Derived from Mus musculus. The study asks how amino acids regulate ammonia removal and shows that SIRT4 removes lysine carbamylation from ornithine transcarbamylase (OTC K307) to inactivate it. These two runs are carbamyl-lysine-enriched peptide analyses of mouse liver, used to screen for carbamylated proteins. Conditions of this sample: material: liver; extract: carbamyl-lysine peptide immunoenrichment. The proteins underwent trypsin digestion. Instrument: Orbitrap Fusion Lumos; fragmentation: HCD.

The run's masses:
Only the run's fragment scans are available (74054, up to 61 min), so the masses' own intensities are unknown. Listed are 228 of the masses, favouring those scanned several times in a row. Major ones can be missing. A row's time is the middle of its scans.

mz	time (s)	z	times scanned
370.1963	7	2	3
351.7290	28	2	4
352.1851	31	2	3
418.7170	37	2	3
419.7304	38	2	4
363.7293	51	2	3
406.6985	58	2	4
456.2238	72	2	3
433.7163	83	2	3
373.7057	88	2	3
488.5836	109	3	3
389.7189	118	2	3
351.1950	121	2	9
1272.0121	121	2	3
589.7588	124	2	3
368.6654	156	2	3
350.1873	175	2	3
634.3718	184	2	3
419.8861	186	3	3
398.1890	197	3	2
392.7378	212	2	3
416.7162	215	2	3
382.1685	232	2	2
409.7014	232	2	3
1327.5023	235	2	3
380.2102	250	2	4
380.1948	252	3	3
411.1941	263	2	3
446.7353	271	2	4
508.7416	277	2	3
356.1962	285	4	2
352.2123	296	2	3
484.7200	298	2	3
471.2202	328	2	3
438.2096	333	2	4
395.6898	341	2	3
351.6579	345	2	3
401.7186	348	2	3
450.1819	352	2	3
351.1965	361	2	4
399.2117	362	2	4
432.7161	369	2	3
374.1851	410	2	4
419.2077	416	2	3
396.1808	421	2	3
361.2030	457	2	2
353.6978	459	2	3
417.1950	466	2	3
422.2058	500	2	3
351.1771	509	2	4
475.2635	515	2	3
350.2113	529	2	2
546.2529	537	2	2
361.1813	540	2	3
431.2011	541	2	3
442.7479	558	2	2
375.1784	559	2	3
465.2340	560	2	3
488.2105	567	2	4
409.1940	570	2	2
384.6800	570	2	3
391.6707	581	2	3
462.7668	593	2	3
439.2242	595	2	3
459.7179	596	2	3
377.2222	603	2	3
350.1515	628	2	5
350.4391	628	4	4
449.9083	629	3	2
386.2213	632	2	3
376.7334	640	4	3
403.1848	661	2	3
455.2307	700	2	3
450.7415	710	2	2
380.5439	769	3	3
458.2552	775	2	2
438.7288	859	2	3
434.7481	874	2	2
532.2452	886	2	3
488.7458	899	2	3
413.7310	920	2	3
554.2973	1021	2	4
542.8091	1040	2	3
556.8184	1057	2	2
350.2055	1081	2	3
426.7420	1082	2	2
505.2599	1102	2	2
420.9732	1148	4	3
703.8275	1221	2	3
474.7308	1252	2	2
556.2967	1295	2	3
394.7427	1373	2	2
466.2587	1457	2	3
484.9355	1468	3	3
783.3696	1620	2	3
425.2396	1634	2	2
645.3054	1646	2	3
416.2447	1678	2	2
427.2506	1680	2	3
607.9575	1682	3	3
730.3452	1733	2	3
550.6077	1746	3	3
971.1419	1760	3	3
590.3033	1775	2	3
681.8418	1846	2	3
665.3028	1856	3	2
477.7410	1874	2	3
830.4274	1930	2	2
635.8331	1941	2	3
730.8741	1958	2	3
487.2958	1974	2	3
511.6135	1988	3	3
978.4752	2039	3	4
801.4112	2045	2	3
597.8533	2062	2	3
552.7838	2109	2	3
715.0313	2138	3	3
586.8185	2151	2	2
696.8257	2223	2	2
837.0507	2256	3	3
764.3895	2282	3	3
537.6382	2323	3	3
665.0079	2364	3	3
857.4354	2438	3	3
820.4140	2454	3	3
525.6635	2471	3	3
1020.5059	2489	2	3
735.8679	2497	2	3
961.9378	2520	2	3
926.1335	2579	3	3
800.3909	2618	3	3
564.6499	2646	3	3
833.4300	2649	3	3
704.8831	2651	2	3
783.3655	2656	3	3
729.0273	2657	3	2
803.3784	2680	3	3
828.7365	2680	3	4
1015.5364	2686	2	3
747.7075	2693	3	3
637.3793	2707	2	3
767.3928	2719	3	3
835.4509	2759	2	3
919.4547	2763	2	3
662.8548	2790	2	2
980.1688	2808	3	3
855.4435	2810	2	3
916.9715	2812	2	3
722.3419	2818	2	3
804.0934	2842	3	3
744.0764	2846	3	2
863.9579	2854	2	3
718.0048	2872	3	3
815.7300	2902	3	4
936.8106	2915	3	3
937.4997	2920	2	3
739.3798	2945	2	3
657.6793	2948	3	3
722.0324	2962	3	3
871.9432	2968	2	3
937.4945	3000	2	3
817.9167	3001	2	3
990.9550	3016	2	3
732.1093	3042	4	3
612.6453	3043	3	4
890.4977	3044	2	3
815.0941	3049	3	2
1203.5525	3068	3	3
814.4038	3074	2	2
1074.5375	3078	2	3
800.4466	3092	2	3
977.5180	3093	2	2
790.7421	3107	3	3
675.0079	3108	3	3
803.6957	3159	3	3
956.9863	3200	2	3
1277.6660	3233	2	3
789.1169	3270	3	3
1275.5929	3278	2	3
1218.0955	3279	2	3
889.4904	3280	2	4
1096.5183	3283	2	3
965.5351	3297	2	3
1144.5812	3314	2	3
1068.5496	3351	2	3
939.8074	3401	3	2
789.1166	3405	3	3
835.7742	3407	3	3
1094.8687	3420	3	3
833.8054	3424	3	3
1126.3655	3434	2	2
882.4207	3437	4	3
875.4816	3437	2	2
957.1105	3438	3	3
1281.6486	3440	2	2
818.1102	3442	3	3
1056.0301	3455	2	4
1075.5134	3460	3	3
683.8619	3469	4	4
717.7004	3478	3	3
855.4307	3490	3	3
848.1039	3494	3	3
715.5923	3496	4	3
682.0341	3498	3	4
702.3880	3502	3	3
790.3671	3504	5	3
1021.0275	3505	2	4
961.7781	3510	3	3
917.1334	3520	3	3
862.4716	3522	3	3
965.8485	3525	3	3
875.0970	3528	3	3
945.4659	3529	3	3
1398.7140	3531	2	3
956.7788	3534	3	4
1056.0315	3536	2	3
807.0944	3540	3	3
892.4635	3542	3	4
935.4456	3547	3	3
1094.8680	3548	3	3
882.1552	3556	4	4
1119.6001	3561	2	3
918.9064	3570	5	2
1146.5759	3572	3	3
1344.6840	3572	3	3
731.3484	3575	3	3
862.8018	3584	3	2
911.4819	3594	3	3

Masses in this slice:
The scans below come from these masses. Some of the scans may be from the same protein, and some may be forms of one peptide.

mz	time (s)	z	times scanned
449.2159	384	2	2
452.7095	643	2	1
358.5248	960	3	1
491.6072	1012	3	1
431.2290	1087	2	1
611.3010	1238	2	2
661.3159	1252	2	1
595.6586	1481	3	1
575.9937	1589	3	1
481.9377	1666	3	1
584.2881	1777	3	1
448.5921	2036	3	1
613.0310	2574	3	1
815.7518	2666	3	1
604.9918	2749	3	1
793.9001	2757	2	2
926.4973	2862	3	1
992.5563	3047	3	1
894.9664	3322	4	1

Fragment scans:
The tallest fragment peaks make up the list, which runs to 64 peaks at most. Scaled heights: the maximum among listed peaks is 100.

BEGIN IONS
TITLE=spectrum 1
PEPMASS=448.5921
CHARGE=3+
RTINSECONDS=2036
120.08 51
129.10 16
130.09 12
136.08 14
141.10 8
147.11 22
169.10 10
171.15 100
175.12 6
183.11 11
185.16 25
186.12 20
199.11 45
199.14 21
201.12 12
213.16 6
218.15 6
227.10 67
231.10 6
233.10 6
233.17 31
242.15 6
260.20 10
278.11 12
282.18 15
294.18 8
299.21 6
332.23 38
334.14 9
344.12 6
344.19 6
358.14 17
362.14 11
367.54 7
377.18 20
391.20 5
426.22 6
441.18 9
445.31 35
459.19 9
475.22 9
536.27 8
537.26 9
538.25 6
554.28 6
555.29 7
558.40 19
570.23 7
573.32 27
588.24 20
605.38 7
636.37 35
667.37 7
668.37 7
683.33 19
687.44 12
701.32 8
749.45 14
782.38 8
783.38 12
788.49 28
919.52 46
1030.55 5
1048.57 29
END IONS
First choice: VVPEMTEILK[+57.0215]K
Reliability: very likely
Protein: Electron transfer flavoprotein subunit alpha, mitochondrial (Etfa, Q99LC5)
Peak assignments: 171.15 (a2), 919.52 (y7), 332.23 (y2), 445.31 (y3), 1048.57 (y8), 788.49 (y6), 573.32 (y9^2), 147.11 (y1), 199.14 (b2), 558.40 (y4), 358.14 (int. PEM), 129.10 (y1-H2O), 130.09 (y1-NH3), 687.44 (y5), 362.14 (int. EMT), 475.22 (int. MTEI), 459.19 (int. PEMT), 701.32 (int. PEMTEI), 1030.55 (y8-H2O)

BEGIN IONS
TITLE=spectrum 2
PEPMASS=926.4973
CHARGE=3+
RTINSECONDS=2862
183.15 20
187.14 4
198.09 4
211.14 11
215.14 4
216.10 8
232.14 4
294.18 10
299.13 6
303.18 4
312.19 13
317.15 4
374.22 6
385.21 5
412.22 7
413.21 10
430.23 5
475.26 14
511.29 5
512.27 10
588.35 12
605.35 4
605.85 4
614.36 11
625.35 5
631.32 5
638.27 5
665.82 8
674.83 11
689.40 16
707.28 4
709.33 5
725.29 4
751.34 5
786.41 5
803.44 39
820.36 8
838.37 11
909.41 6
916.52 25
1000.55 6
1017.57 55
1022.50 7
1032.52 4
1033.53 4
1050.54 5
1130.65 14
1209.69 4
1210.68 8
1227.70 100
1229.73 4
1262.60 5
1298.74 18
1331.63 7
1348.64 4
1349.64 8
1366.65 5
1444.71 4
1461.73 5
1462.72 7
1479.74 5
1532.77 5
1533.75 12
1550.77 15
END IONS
First choice: QSTLVIAEHANDSLAPITLNTITAAGR
Reliability: near certain
Protein: Electron transfer flavoprotein subunit alpha, mitochondrial (Etfa, Q99LC5)
Peak assignments: 1227.70 (y12), 1017.57 (y10), 803.44 (y8), 916.52 (y9), 183.15 (int. PI-CO), 1298.74 (y13), 689.40 (y7), 1550.77 (b15), 1130.65 (y11), 475.26 (y5), 312.19 (int. PIT), 1533.75 (b15-NH3), 588.35 (y6), 211.14 (int. PI), 674.83 (b13-H2O^2), 614.36 (y12^2), 413.21 (b4-NH3), 512.27 (b5-NH3), 294.18 (int. PIT-H2O), 216.10 (b2), 1349.64 (b13-NH3), 1210.68 (y12-NH3), 412.22 (b4-H2O), 1462.72 (b14-NH3), 1000.55 (y10-NH3), 299.13 (b3-H2O), 374.22 (y4), 430.23 (b4), 786.41 (y8-NH3), 1461.73 (b14-H2O), 1479.74 (b14), 631.32 (b12-H2O^2), 1366.65 (b13), 511.29 (b5-H2O), 1262.60 (b12-NH3), 625.35 (b6-NH3), 1532.77 (b15-H2O), 1348.64 (b13-H2O), 1033.53 (b10-NH3), 215.14 (int. TL), 317.15 (b3), 303.18 (y3), 198.09 (b2-H2O), 187.14 (int. TL-CO), 605.85 (y12-NH3^2), 232.14 (y2), 1209.69 (y12-H2O), 605.35 (y12-H2O^2)

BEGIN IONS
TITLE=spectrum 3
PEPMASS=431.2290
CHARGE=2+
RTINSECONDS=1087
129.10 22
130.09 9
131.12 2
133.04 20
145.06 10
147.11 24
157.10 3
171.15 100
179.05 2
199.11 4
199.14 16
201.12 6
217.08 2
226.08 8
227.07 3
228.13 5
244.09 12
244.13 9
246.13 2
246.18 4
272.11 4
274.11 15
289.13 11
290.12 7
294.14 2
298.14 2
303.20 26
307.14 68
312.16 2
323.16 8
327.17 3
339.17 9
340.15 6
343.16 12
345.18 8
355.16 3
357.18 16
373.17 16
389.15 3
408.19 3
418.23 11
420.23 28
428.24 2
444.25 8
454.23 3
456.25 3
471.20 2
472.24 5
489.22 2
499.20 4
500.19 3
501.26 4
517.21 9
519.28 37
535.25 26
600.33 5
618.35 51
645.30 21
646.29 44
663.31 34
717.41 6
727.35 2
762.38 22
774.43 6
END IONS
First choice: VVQDLC[+57.0215]K
Reliability: near certain
Protein: Electron transfer flavoprotein subunit alpha, mitochondrial (Etfa, Q99LC5)
Peak assignments: 171.15 (a2), 307.14 (y2), 646.29 (y5-NH3), 663.31 (y5), 420.23 (y3), 535.25 (y4), 147.11 (y1), 129.10 (y1-H2O), 762.38 (y6), 645.30 (y5-H2O), 133.04 (immonium C(cam)), 357.18 (int. QDL), 199.14 (b2), 244.09 (int. QD), 343.16 (int. VQD), 289.13 (y2-H2O), 130.09 (y1-NH3), 323.16 (y5-H2O^2), 290.12 (y2-NH3), 228.13 (int. VQ), 456.25 (int. VQDL)
Probable second peptide in the scan: SGVVTDGVK [z=2] - 145.06 (b2), 246.18 (y2), 303.20 (y3), 418.23 (y4), 444.25 (b5), 519.28 (y5), 618.35 (y6), 717.41 (y7), 774.43 (y8)

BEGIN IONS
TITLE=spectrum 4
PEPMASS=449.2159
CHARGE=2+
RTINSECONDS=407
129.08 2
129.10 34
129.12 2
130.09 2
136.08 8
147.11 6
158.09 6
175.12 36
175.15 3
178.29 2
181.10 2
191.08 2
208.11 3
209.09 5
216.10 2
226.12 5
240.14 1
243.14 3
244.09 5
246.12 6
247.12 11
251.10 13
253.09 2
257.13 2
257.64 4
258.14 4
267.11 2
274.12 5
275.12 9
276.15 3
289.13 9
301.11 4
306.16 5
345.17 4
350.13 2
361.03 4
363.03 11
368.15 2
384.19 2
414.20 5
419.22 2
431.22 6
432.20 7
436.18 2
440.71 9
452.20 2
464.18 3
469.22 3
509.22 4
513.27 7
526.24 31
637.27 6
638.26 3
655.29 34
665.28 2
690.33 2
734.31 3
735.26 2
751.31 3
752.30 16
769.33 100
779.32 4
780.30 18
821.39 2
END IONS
First choice: KNEGYMR
Reliability: near certain
Protein: Eukaryotic translation initiation factor 3 subunit C (Eif3c, Q8R1B4)
Peak assignments: 769.33 (y6), 175.12 (y1), 655.29 (y5), 526.24 (y4), 752.30 (y6-NH3), 440.71 (parent-NH3^2), 289.13 (y2-NH3), 136.08 (immonium Y), 637.27 (y5-H2O), 158.09 (y1-NH3), 226.12 (b2-NH3), 244.09 (int. NE), 306.16 (y2), 301.11 (int. NEG), 509.22 (y4-NH3), 469.22 (y3), 464.18 (int. NEGY), 751.31 (y6-H2O), 243.14 (b2), 638.26 (y5-NH3), 452.20 (y3-NH3), 350.13 (int. EGY), 216.10 (int. NE-CO)

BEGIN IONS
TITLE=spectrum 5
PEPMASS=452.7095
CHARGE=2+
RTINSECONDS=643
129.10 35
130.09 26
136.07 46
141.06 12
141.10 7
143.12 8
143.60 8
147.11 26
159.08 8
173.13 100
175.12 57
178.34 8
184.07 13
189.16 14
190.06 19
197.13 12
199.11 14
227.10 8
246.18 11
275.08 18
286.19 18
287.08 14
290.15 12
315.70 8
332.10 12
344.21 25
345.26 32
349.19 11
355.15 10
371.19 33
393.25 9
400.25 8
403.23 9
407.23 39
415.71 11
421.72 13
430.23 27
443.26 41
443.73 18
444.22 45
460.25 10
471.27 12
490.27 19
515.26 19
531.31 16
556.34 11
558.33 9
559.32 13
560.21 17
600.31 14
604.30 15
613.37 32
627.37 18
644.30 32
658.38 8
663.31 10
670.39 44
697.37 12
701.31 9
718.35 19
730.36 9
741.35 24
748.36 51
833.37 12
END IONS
First choice: ADNNSLDR
Reliability: very likely
Protein: Transmembrane protein 168 (Tmem168, Q91VX9)
Peak assignments: 175.12 (y1), 718.35 (y6), 490.27 (y4), 604.30 (y5), 290.15 (y2), 833.37 (y7), 701.31 (y6-NH3), 403.23 (y3), 159.08 (a2)

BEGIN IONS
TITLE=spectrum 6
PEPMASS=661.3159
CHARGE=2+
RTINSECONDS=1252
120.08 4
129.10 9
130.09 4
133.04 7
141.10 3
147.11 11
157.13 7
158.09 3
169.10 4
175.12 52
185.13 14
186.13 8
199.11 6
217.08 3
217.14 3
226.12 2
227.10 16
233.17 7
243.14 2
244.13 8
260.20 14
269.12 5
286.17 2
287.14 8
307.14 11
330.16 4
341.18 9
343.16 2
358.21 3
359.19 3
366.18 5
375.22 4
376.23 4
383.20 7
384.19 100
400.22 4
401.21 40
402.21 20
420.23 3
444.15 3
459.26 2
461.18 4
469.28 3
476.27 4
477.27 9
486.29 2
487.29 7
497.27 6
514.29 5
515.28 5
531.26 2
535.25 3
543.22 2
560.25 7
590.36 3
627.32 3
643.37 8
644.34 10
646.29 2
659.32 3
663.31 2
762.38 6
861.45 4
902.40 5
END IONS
Compared with scan 3, the neutral mass is about 460.17 Da heavier. The peaks in common include scan 3's y1, y2, y3, y4, y5 and y6. Moved by the same mass: that scan's b2 to 659.32 (b5 here).
First choice: C[+57.0215]DK[+57.0215]VVQDLC[+57.0215]K
Reliability: likely
Other contenders: [+57.0215]-C[+57.0215]DKVVQDLC[+57.0215]K - long shot
Protein: Electron transfer flavoprotein subunit alpha, mitochondrial (Etfa, Q99LC5), if the peptide is right
Peak assignments, assuming the first: 307.14 (y2), 147.11 (y1), 129.10 (y1-H2O), 133.04 (a1), 560.25 (b4), 762.38 (y6), 902.40 (b7), 330.16 (b5^2), 130.09 (y1-NH3), 861.45 (y7), 461.18 (b3), 659.32 (b5), 420.23 (y3), 444.15 (b3-NH3), 535.25 (y4), 646.29 (y5-NH3), 663.31 (y5), 543.22 (b4-NH3)

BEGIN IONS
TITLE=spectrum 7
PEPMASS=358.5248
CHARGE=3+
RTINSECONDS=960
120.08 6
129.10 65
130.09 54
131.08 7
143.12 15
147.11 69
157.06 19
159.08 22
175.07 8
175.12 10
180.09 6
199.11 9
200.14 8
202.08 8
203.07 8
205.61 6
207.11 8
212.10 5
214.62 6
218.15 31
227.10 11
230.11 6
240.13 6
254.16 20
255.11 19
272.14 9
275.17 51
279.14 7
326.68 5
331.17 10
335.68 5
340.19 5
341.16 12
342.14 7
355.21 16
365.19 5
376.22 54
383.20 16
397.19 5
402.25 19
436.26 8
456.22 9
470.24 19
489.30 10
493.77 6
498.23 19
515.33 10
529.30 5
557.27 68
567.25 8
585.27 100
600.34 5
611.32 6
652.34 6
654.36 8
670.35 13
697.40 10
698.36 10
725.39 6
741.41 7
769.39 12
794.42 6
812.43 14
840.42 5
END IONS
First choice: SDRPELTGAK
Reliability: near certain
Protein: Electron transfer flavoprotein subunit alpha, mitochondrial (Etfa, Q99LC5)
Peak assignments: 585.27 (b5), 147.11 (y1), 557.27 (a5), 129.10 (y1-H2O), 376.22 (y4), 130.09 (y1-NH3), 275.17 (y3), 218.15 (y2), 159.08 (int. TG), 498.23 (int. DRPE), 383.20 (int. RPE), 670.35 (a6), 341.16 (b3-H2O), 227.10 (int. PE), 697.40 (y7-H2O), 698.36 (b6), 331.17 (a3), 489.30 (y5), 199.11 (int. PE-CO), 456.22 (b4), 272.14 (int. DR), 175.07 (a2), 567.25 (b5-H2O), 200.14 (y2-H2O), 436.26 (y8^2), 203.07 (b2), 131.08 (int. TG-CO), 342.14 (b3-NH3), 180.09 (b3^2), 230.11 (int. TGA), 493.77 (y9^2), 600.34 (y6-H2O), 212.10 (int. TGA-H2O)

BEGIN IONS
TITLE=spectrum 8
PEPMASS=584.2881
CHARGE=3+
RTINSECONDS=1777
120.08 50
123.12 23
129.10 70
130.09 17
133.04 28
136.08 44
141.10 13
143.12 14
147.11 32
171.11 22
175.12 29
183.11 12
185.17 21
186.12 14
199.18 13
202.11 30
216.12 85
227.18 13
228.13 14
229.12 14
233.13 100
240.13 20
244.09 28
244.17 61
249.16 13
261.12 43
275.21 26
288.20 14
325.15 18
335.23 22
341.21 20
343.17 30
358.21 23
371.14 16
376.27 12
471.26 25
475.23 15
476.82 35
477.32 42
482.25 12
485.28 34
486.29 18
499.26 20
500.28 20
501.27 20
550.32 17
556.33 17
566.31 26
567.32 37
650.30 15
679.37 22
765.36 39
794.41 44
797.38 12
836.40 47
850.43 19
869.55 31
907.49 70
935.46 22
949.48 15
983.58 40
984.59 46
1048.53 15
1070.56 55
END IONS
First choice: LGGEVSC[+57.0215]LVAGTK[+57.0215]C[+57.0215]DK
Reliability: toss-up
Protein: Electron transfer flavoprotein subunit alpha, mitochondrial (Etfa, Q99LC5), if the peptide is right
Peak assignments: 129.10 (y1-H2O), 836.40 (y7), 765.36 (y6), 147.11 (y1), 133.04 (immonium C(cam)), 935.46 (y8), 171.11 (b2), 130.09 (y1-NH3), 1048.53 (y9), 143.12 (a2), 228.13 (b3)

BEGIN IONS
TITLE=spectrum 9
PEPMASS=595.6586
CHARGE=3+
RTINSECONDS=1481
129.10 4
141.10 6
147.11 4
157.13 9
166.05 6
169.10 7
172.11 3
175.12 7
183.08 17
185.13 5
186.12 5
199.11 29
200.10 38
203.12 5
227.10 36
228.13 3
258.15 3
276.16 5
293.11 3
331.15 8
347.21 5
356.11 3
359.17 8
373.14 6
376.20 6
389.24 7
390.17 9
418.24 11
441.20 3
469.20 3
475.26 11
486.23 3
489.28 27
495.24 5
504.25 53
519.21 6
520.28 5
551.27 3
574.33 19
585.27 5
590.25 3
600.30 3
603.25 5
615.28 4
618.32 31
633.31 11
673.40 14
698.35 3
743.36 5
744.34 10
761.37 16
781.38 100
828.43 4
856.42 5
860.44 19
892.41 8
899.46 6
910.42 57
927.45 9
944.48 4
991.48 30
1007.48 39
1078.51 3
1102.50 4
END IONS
First choice: SDRPELTGAK[+57.0215]VVVSGGR
Reliability: very likely
Protein: Electron transfer flavoprotein subunit alpha, mitochondrial (Etfa, Q99LC5)
Peak assignments: 781.38 (b7-H2O), 910.42 (b9-NH3), 574.33 (y6), 673.40 (y7), 475.26 (y5), 927.45 (b9), 359.17 (b3), 175.12 (y1), 899.46 (a9), 376.20 (y4), 856.42 (b8), 585.27 (b5), 828.43 (a8), 698.35 (b6)

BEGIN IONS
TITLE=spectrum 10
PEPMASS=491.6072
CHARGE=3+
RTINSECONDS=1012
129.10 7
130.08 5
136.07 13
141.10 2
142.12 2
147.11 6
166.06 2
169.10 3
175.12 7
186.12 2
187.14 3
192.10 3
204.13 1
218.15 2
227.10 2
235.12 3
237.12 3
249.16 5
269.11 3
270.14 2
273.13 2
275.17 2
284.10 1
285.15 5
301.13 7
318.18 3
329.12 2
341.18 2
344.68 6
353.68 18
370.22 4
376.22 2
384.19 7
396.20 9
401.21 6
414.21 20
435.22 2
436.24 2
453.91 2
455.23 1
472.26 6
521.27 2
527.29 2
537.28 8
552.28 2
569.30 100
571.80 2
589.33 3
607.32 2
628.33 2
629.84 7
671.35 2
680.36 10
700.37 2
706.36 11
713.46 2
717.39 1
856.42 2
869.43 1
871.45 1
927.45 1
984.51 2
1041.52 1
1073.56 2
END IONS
First choice: LTK[+57.0215]SDRPELTGAK
Reliability: toss-up
Protein: Electron transfer flavoprotein subunit alpha, mitochondrial (Etfa, Q99LC5), if the peptide is right
Peak assignments: 680.36 (y12^2), 537.28 (y10^2), 129.10 (y1-H2O), 629.84 (y11^2), 147.11 (y1), 130.08 (y1-NH3), 187.14 (a2), 1073.56 (y10), 275.17 (y3), 628.33 (b11^2), 453.91 (y12^3), 984.51 (b8), 218.15 (y2), 671.35 (y12-H2O^2), 376.22 (y4)

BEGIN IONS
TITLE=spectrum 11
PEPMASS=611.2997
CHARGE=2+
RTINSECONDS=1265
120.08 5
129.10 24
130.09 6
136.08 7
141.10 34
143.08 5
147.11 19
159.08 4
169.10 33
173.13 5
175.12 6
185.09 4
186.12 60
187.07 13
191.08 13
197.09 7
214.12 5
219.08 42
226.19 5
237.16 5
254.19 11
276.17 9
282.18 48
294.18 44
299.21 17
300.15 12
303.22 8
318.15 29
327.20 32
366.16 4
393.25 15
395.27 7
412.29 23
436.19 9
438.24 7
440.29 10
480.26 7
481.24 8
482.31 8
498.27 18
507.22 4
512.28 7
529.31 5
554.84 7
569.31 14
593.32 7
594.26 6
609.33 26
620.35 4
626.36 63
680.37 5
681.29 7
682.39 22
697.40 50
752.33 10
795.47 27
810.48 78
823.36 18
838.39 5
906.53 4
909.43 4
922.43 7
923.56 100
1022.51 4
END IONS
First choice: GELVAASSAC[+57.0215]EK
Reliability: very likely
Protein: Microtubule-associated tumor suppressor 1 homolog (Mtus1, Q5HZI1)
Peak assignments: 129.10 (y1-H2O), 147.11 (y1), 823.36 (y8), 187.07 (b2), 300.15 (b3), 752.33 (y7), 436.19 (y3), 922.43 (y9), 681.29 (y6), 130.09 (y1-NH3), 594.26 (y5), 507.22 (y4), 159.08 (a2)

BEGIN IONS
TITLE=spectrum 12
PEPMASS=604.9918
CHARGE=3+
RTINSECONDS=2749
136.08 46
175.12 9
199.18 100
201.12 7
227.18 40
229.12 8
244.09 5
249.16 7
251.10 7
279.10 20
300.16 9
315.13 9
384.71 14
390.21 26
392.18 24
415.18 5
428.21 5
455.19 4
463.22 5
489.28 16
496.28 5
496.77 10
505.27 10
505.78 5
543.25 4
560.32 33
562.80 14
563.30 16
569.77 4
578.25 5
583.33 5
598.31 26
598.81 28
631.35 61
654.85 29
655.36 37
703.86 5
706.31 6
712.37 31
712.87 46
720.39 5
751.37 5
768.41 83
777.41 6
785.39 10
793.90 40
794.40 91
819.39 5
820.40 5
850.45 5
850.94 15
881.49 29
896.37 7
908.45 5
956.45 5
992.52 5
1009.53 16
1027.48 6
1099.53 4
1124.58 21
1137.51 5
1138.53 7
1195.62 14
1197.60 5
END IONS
First choice: LLYDLADQLHAAVGASR
Reliability: near certain
Protein: Electron transfer flavoprotein subunit alpha, mitochondrial (Etfa, Q99LC5)
Peak assignments: 199.18 (a2), 768.41 (y8), 631.35 (y7), 136.08 (immonium Y), 793.90 (y15^2), 227.18 (b2), 655.36 (y13^2 M+1), 560.32 (y6), 881.49 (y9), 654.85 (y13^2), 598.81 (y12^2 M+1), 598.31 (y12^2), 390.21 (y4), 392.18 (int. LYD), 1124.58 (y11), 279.10 (int. YD), 489.28 (y5), 563.30 (y11^2 M+1), 562.80 (y11^2), 384.71 (y8^2), 1195.62 (y12), 496.77 (y10-NH3^2), 505.27 (b4), 785.39 (y15-NH3^2), 300.16 (int. DLA), 315.13 (int. ADQ), 175.12 (y1), 229.12 (int. DL), 251.10 (int. YD-CO), 201.12 (int. DL-CO), 428.21 (int. LADQ), 992.52 (y10-NH3), 496.28 (y10-H2O^2), 244.09 (int. DQ), 415.18 (int. DLAD), 850.45 (y16^2), 463.22 (int. YDLA)

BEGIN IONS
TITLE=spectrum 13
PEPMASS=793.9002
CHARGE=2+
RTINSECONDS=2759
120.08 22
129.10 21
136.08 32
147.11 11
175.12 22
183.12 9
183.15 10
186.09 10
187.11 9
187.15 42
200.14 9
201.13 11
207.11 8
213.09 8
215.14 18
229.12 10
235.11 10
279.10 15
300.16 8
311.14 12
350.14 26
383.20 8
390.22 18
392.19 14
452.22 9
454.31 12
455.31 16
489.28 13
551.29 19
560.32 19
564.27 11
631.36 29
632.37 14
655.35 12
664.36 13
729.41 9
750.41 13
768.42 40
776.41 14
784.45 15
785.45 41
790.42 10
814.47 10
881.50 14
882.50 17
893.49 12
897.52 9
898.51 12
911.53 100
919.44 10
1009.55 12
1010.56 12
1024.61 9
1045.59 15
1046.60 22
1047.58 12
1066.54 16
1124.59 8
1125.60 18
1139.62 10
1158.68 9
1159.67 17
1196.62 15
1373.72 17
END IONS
Against scan 12, this peptide measures about 226.17 Da lighter. The peaks in common include that scan's y1, y4, y5, y6, y7, y8, y9 and y11. Moved by the same mass: that scan's b4 to 279.10 (b2 here).
First choice: YDLADQLHAAVGASR
Reliability: near certain
Protein: Electron transfer flavoprotein subunit alpha, mitochondrial (Etfa, Q99LC5)
Peak assignments: 768.42 (y8), 136.08 (immonium Y), 631.36 (y7), 175.12 (y1), 560.32 (y6), 390.22 (y4), 279.10 (b2), 881.50 (y9), 392.19 (b3), 750.41 (y8-H2O), 489.28 (y5), 1010.56 (y10 M+1), 1009.55 (y10), 1124.59 (y11)

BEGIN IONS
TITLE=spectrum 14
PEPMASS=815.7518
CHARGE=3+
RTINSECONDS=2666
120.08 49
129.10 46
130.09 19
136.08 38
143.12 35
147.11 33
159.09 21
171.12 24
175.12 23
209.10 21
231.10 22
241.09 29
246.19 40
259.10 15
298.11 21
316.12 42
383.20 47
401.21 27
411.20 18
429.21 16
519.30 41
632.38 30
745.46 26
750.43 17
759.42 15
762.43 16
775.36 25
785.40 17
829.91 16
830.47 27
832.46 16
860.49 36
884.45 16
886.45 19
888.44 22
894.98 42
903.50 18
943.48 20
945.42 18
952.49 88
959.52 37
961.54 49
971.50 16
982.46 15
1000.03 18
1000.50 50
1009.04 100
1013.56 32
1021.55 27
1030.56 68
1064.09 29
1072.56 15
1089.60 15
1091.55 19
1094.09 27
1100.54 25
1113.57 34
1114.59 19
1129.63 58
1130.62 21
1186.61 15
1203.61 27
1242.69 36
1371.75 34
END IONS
First choice: EEGIIDSSDKEIVAEAERLDVK
Reliability: near certain
Protein: Eukaryotic translation initiation factor 5 (Eif5, P59325)
Peak assignments: 1009.04 (y18^2), 952.49 (y17^2), 1030.56 (y9), 1129.63 (y10), 129.10 (y1-H2O), 316.12 (b3), 894.98 (y16^2), 246.19 (y2), 959.52 (y8), 143.12 (int. GI-CO), 1371.75 (y12), 147.11 (y1), 241.09 (b2-H2O), 401.21 (a4), 830.47 (y7), 1094.09 (y20^2), 1100.54 (b20^2), 171.12 (int. GI), 231.10 (a2), 298.11 (b3-H2O), 943.48 (y17-H2O^2), 130.09 (y1-NH3), 1091.55 (b20-H2O^2), 1000.03 (y18-H2O^2), 750.43 (y13^2), 429.21 (b4), 259.10 (b2)
Probable second peptide in the scan: LSVFHGETEIQNQTDLLSLSGR [z=3] - 175.12 (y1), 519.30 (y5), 632.38 (y6), 860.49 (y8), 961.54 (y9), 1089.60 (y10), 1113.57 (b10)

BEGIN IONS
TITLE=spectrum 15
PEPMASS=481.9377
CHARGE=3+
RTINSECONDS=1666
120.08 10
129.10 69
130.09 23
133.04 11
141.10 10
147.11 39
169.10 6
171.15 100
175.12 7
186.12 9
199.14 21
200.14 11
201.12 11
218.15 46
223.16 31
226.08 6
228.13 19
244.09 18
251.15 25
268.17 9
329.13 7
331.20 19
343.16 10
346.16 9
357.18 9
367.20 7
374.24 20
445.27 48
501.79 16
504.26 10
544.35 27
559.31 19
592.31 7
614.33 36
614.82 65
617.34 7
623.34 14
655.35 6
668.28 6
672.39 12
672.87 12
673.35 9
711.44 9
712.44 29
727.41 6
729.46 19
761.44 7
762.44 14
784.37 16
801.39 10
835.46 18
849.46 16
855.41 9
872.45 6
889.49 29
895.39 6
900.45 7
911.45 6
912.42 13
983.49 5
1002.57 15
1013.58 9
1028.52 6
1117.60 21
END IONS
Against scan 3, the neutral mass is about 582.35 Da heavier. The peaks in common include scan 3's b2 and y1. Moved by the same mass: scan 3's y2 to 889.49 (y8 here), y3 to 1002.57 (y9 here), y4 to 1117.60 (y10 here).
First choice: VVQDLC[+57.0215]K[+57.0215]VAGVAK
Reliability: very likely
Protein: Electron transfer flavoprotein subunit alpha, mitochondrial (Etfa, Q99LC5)
Peak assignments: 171.15 (a2), 129.10 (y1-H2O), 614.82 (y11-NH3^2), 218.15 (y2), 147.11 (y1), 614.33 (y11-H2O^2), 889.49 (y8), 712.44 (y7-NH3), 544.35 (y6), 130.09 (y1-NH3), 199.14 (b2), 1117.60 (y10), 374.24 (y4), 228.13 (int. VQ), 559.31 (y10^2), 729.46 (y7), 244.09 (int. QD), 501.79 (y9^2), 1002.57 (y9), 623.34 (y11^2), 672.87 (y12^2), 133.04 (immonium C(cam)), 201.12 (y2-NH3), 200.14 (y2-H2O), 343.16 (int. VQD), 346.16 (int. C[+57.0215]K[+57.0215]), 357.18 (int. QDL), 900.45 (b7), 872.45 (y8-NH3)

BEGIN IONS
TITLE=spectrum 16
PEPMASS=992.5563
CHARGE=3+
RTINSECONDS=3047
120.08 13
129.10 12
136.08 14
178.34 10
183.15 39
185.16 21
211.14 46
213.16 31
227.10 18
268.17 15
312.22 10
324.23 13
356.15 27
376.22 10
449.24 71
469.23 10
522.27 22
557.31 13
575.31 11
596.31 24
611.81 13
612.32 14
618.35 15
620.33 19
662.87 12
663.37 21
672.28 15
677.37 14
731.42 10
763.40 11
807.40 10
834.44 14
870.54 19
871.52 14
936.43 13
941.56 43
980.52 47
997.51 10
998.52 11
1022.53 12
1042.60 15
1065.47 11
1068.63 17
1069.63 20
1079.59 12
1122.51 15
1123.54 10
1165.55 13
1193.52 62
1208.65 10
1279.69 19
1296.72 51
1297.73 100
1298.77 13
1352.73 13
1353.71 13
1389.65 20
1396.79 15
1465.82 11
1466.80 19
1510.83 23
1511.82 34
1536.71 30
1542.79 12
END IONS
First choice: VLVAQHDAYK[+57.0215]GLLPEELTPLILETQK
Reliability: likely
Protein: Electron transfer flavoprotein subunit alpha, mitochondrial (Etfa, Q99LC5), if the peptide is right
Peak assignments: 941.56 (y8), 1511.82 (y13 M+1), 213.16 (b2), 1510.83 (y13), 185.16 (a2), 620.33 (b11^2), 1042.60 (y9), 618.35 (y5), 834.44 (b8), 136.08 (immonium Y), 612.32 (b11-NH3^2 M+1), 611.81 (b11-NH3^2), 324.23 (int. LLP), 1352.73 (b12), 129.10 (y1-H2O), 763.40 (b7), 1465.82 (b13), 998.52 (b9 M+1), 312.22 (b3), 997.51 (b9), 376.22 (y3), 731.42 (y6)

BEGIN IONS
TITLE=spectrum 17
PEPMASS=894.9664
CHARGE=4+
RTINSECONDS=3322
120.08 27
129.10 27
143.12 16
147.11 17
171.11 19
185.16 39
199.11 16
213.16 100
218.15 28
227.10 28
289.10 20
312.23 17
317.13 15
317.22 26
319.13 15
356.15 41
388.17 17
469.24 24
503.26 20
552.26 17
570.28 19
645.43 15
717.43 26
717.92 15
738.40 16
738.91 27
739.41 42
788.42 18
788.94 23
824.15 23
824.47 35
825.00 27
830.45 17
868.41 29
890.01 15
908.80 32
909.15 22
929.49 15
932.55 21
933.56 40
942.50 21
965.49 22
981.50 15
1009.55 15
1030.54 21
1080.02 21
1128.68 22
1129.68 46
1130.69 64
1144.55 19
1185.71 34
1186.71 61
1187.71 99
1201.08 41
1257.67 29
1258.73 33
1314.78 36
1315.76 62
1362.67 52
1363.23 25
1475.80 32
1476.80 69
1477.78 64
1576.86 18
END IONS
First choice: GLLPEELTPLILETQK[+57.0215]QFSYTHIC[+57.0215]AGASAFGK
Reliability: long shot
Protein: Electron transfer flavoprotein subunit alpha, mitochondrial (Etfa, Q99LC5), if the peptide is right
Peak assignments: 1362.67 (y24^2), 1201.08 (y21^2), 908.80 (y24^3), 868.41 (y9), 120.08 (immonium F), 129.10 (y1-H2O), 942.50 (y25^3), 1080.02 (y19^2), 1144.55 (y20^2), 171.11 (b2), 147.11 (y1), 143.12 (a2), 981.50 (y10)

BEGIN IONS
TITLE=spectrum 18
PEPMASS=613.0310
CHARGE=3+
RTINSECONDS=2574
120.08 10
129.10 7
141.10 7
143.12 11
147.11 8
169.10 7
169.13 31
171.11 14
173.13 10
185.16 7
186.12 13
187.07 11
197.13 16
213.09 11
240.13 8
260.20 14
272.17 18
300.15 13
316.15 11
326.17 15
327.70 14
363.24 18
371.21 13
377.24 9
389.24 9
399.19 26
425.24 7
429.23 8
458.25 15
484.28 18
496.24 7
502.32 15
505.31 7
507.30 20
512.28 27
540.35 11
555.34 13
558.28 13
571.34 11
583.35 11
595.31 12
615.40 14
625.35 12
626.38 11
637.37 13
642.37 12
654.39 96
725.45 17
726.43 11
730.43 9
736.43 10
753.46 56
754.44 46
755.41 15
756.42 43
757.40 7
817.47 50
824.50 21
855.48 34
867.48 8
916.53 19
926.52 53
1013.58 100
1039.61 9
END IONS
First choice: VAAK[+57.0215]LNVAPVSDIIEIK
Reliability: likely
Protein: Electron transfer flavoprotein subunit alpha, mitochondrial (Etfa, Q99LC5), if the peptide is right
Peak assignments: 1013.58 (y9), 654.39 (b6), 753.46 (b7), 817.47 (y7), 169.13 (int. PV-CO), 399.19 (int. PVSD), 824.50 (b8), 507.30 (y9^2), 916.53 (y8), 197.13 (int. PV), 502.32 (y4), 615.40 (y5), 327.70 (b6^2), 260.20 (y2), 171.11 (b2), 637.37 (b6-NH3), 625.35 (int. PVSDII), 540.35 (b5), 143.12 (a2), 583.35 (y11-H2O^2), 316.15 (int. SDI), 377.24 (b7^2), 730.43 (y6), 389.24 (y3), 147.11 (y1), 429.23 (int. SDII), 141.10 (int. AP-CO), 129.10 (y1-H2O), 169.10 (int. AP)

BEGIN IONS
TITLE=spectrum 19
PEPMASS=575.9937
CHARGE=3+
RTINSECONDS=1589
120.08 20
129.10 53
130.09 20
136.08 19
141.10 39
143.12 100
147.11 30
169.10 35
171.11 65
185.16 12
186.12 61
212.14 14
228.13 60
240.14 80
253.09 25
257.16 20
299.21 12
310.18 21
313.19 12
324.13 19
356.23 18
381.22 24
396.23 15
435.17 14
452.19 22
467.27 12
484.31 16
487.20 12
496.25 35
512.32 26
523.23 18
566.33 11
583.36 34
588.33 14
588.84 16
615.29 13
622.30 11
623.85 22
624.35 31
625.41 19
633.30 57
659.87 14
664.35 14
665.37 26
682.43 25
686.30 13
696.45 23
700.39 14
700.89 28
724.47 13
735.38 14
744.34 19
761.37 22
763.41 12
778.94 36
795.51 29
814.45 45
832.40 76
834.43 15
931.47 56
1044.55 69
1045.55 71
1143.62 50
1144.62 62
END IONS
First choice: VAGVAK[+57.0215]VLVAQHDAYK
Reliability: likely
Protein: Electron transfer flavoprotein subunit alpha, mitochondrial (Etfa, Q99LC5), if the peptide is right
Peak assignments: 143.12 (a2), 832.40 (y7), 1045.55 (y9 M+1), 1044.55 (y9), 171.11 (b2), 1144.62 (y10 M+1), 228.13 (b3), 633.30 (y5), 931.47 (y8), 129.10 (y1-H2O), 1143.62 (y10), 496.25 (y4), 583.36 (b6), 147.11 (y1), 795.51 (b8), 682.43 (b7), 253.09 (int. HD), 381.22 (y3), 761.37 (y6), 452.19 (int. AQHD), 310.18 (y2), 130.09 (y1-NH3), 257.16 (int. AK[+57.0215]), 136.08 (immonium Y), 744.34 (y6-NH3), 324.13 (int. HDA), 356.23 (int. VAK[+57.0215]), 700.39 (y12^2), 615.29 (y5-H2O), 487.20 (int. HDAY), 566.33 (b6-NH3)

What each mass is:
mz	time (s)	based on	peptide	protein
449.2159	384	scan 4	KNEGYMR	Eif3c
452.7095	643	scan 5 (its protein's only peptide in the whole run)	ADNNSLDR	Tmem168 (rests on one peptide)
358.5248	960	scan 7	SDRPELTGAK	Etfa
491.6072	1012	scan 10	LTK[+57.0215]SDRPELTGAK (only a guess)	Etfa, if the peptide is right
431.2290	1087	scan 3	VVQDLC[+57.0215]K	Etfa
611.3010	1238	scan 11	GELVAASSAC[+57.0215]EK	Mtus1
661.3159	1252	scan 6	C[+57.0215]DK[+57.0215]VVQDLC[+57.0215]K (uncertain)	Etfa, if the peptide is right
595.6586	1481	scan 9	SDRPELTGAK[+57.0215]VVVSGGR	Etfa
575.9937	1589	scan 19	VAGVAK[+57.0215]VLVAQHDAYK (uncertain)	Etfa, if the peptide is right
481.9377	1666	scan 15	VVQDLC[+57.0215]K[+57.0215]VAGVAK	Etfa
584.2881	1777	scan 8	LGGEVSC[+57.0215]LVAGTK[+57.0215]C[+57.0215]DK (only a guess)	Etfa, if the peptide is right
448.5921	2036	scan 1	VVPEMTEILK[+57.0215]K	Etfa
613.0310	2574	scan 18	VAAK[+57.0215]LNVAPVSDIIEIK (uncertain)	Etfa, if the peptide is right
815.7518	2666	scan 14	EEGIIDSSDKEIVAEAERLDVK	Eif5
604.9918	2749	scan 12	LLYDLADQLHAAVGASR	Etfa
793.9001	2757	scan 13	YDLADQLHAAVGASR	Etfa
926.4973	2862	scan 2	QSTLVIAEHANDSLAPITLNTITAAGR	Etfa
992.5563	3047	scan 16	VLVAQHDAYK[+57.0215]GLLPEELTPLILETQK (uncertain)	Etfa, if the peptide is right
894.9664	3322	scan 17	GLLPEELTPLILETQK[+57.0215]QFSYTHIC[+57.0215]AGASAFGK (only a guess)	Etfa, if the peptide is right

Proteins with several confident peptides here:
- Scans 1, 2, 3, 7, 9, 12, 13 and 15: 8 peptides of Electron transfer flavoprotein subunit alpha, mitochondrial (Etfa, Q99LC5). These scans cover residues 20-46, 63-75, 207-223, 233-249 and 322-332 of its 333 residues. Scans 6, 8, 10, 16, 17, 18 and 19 may belong here too.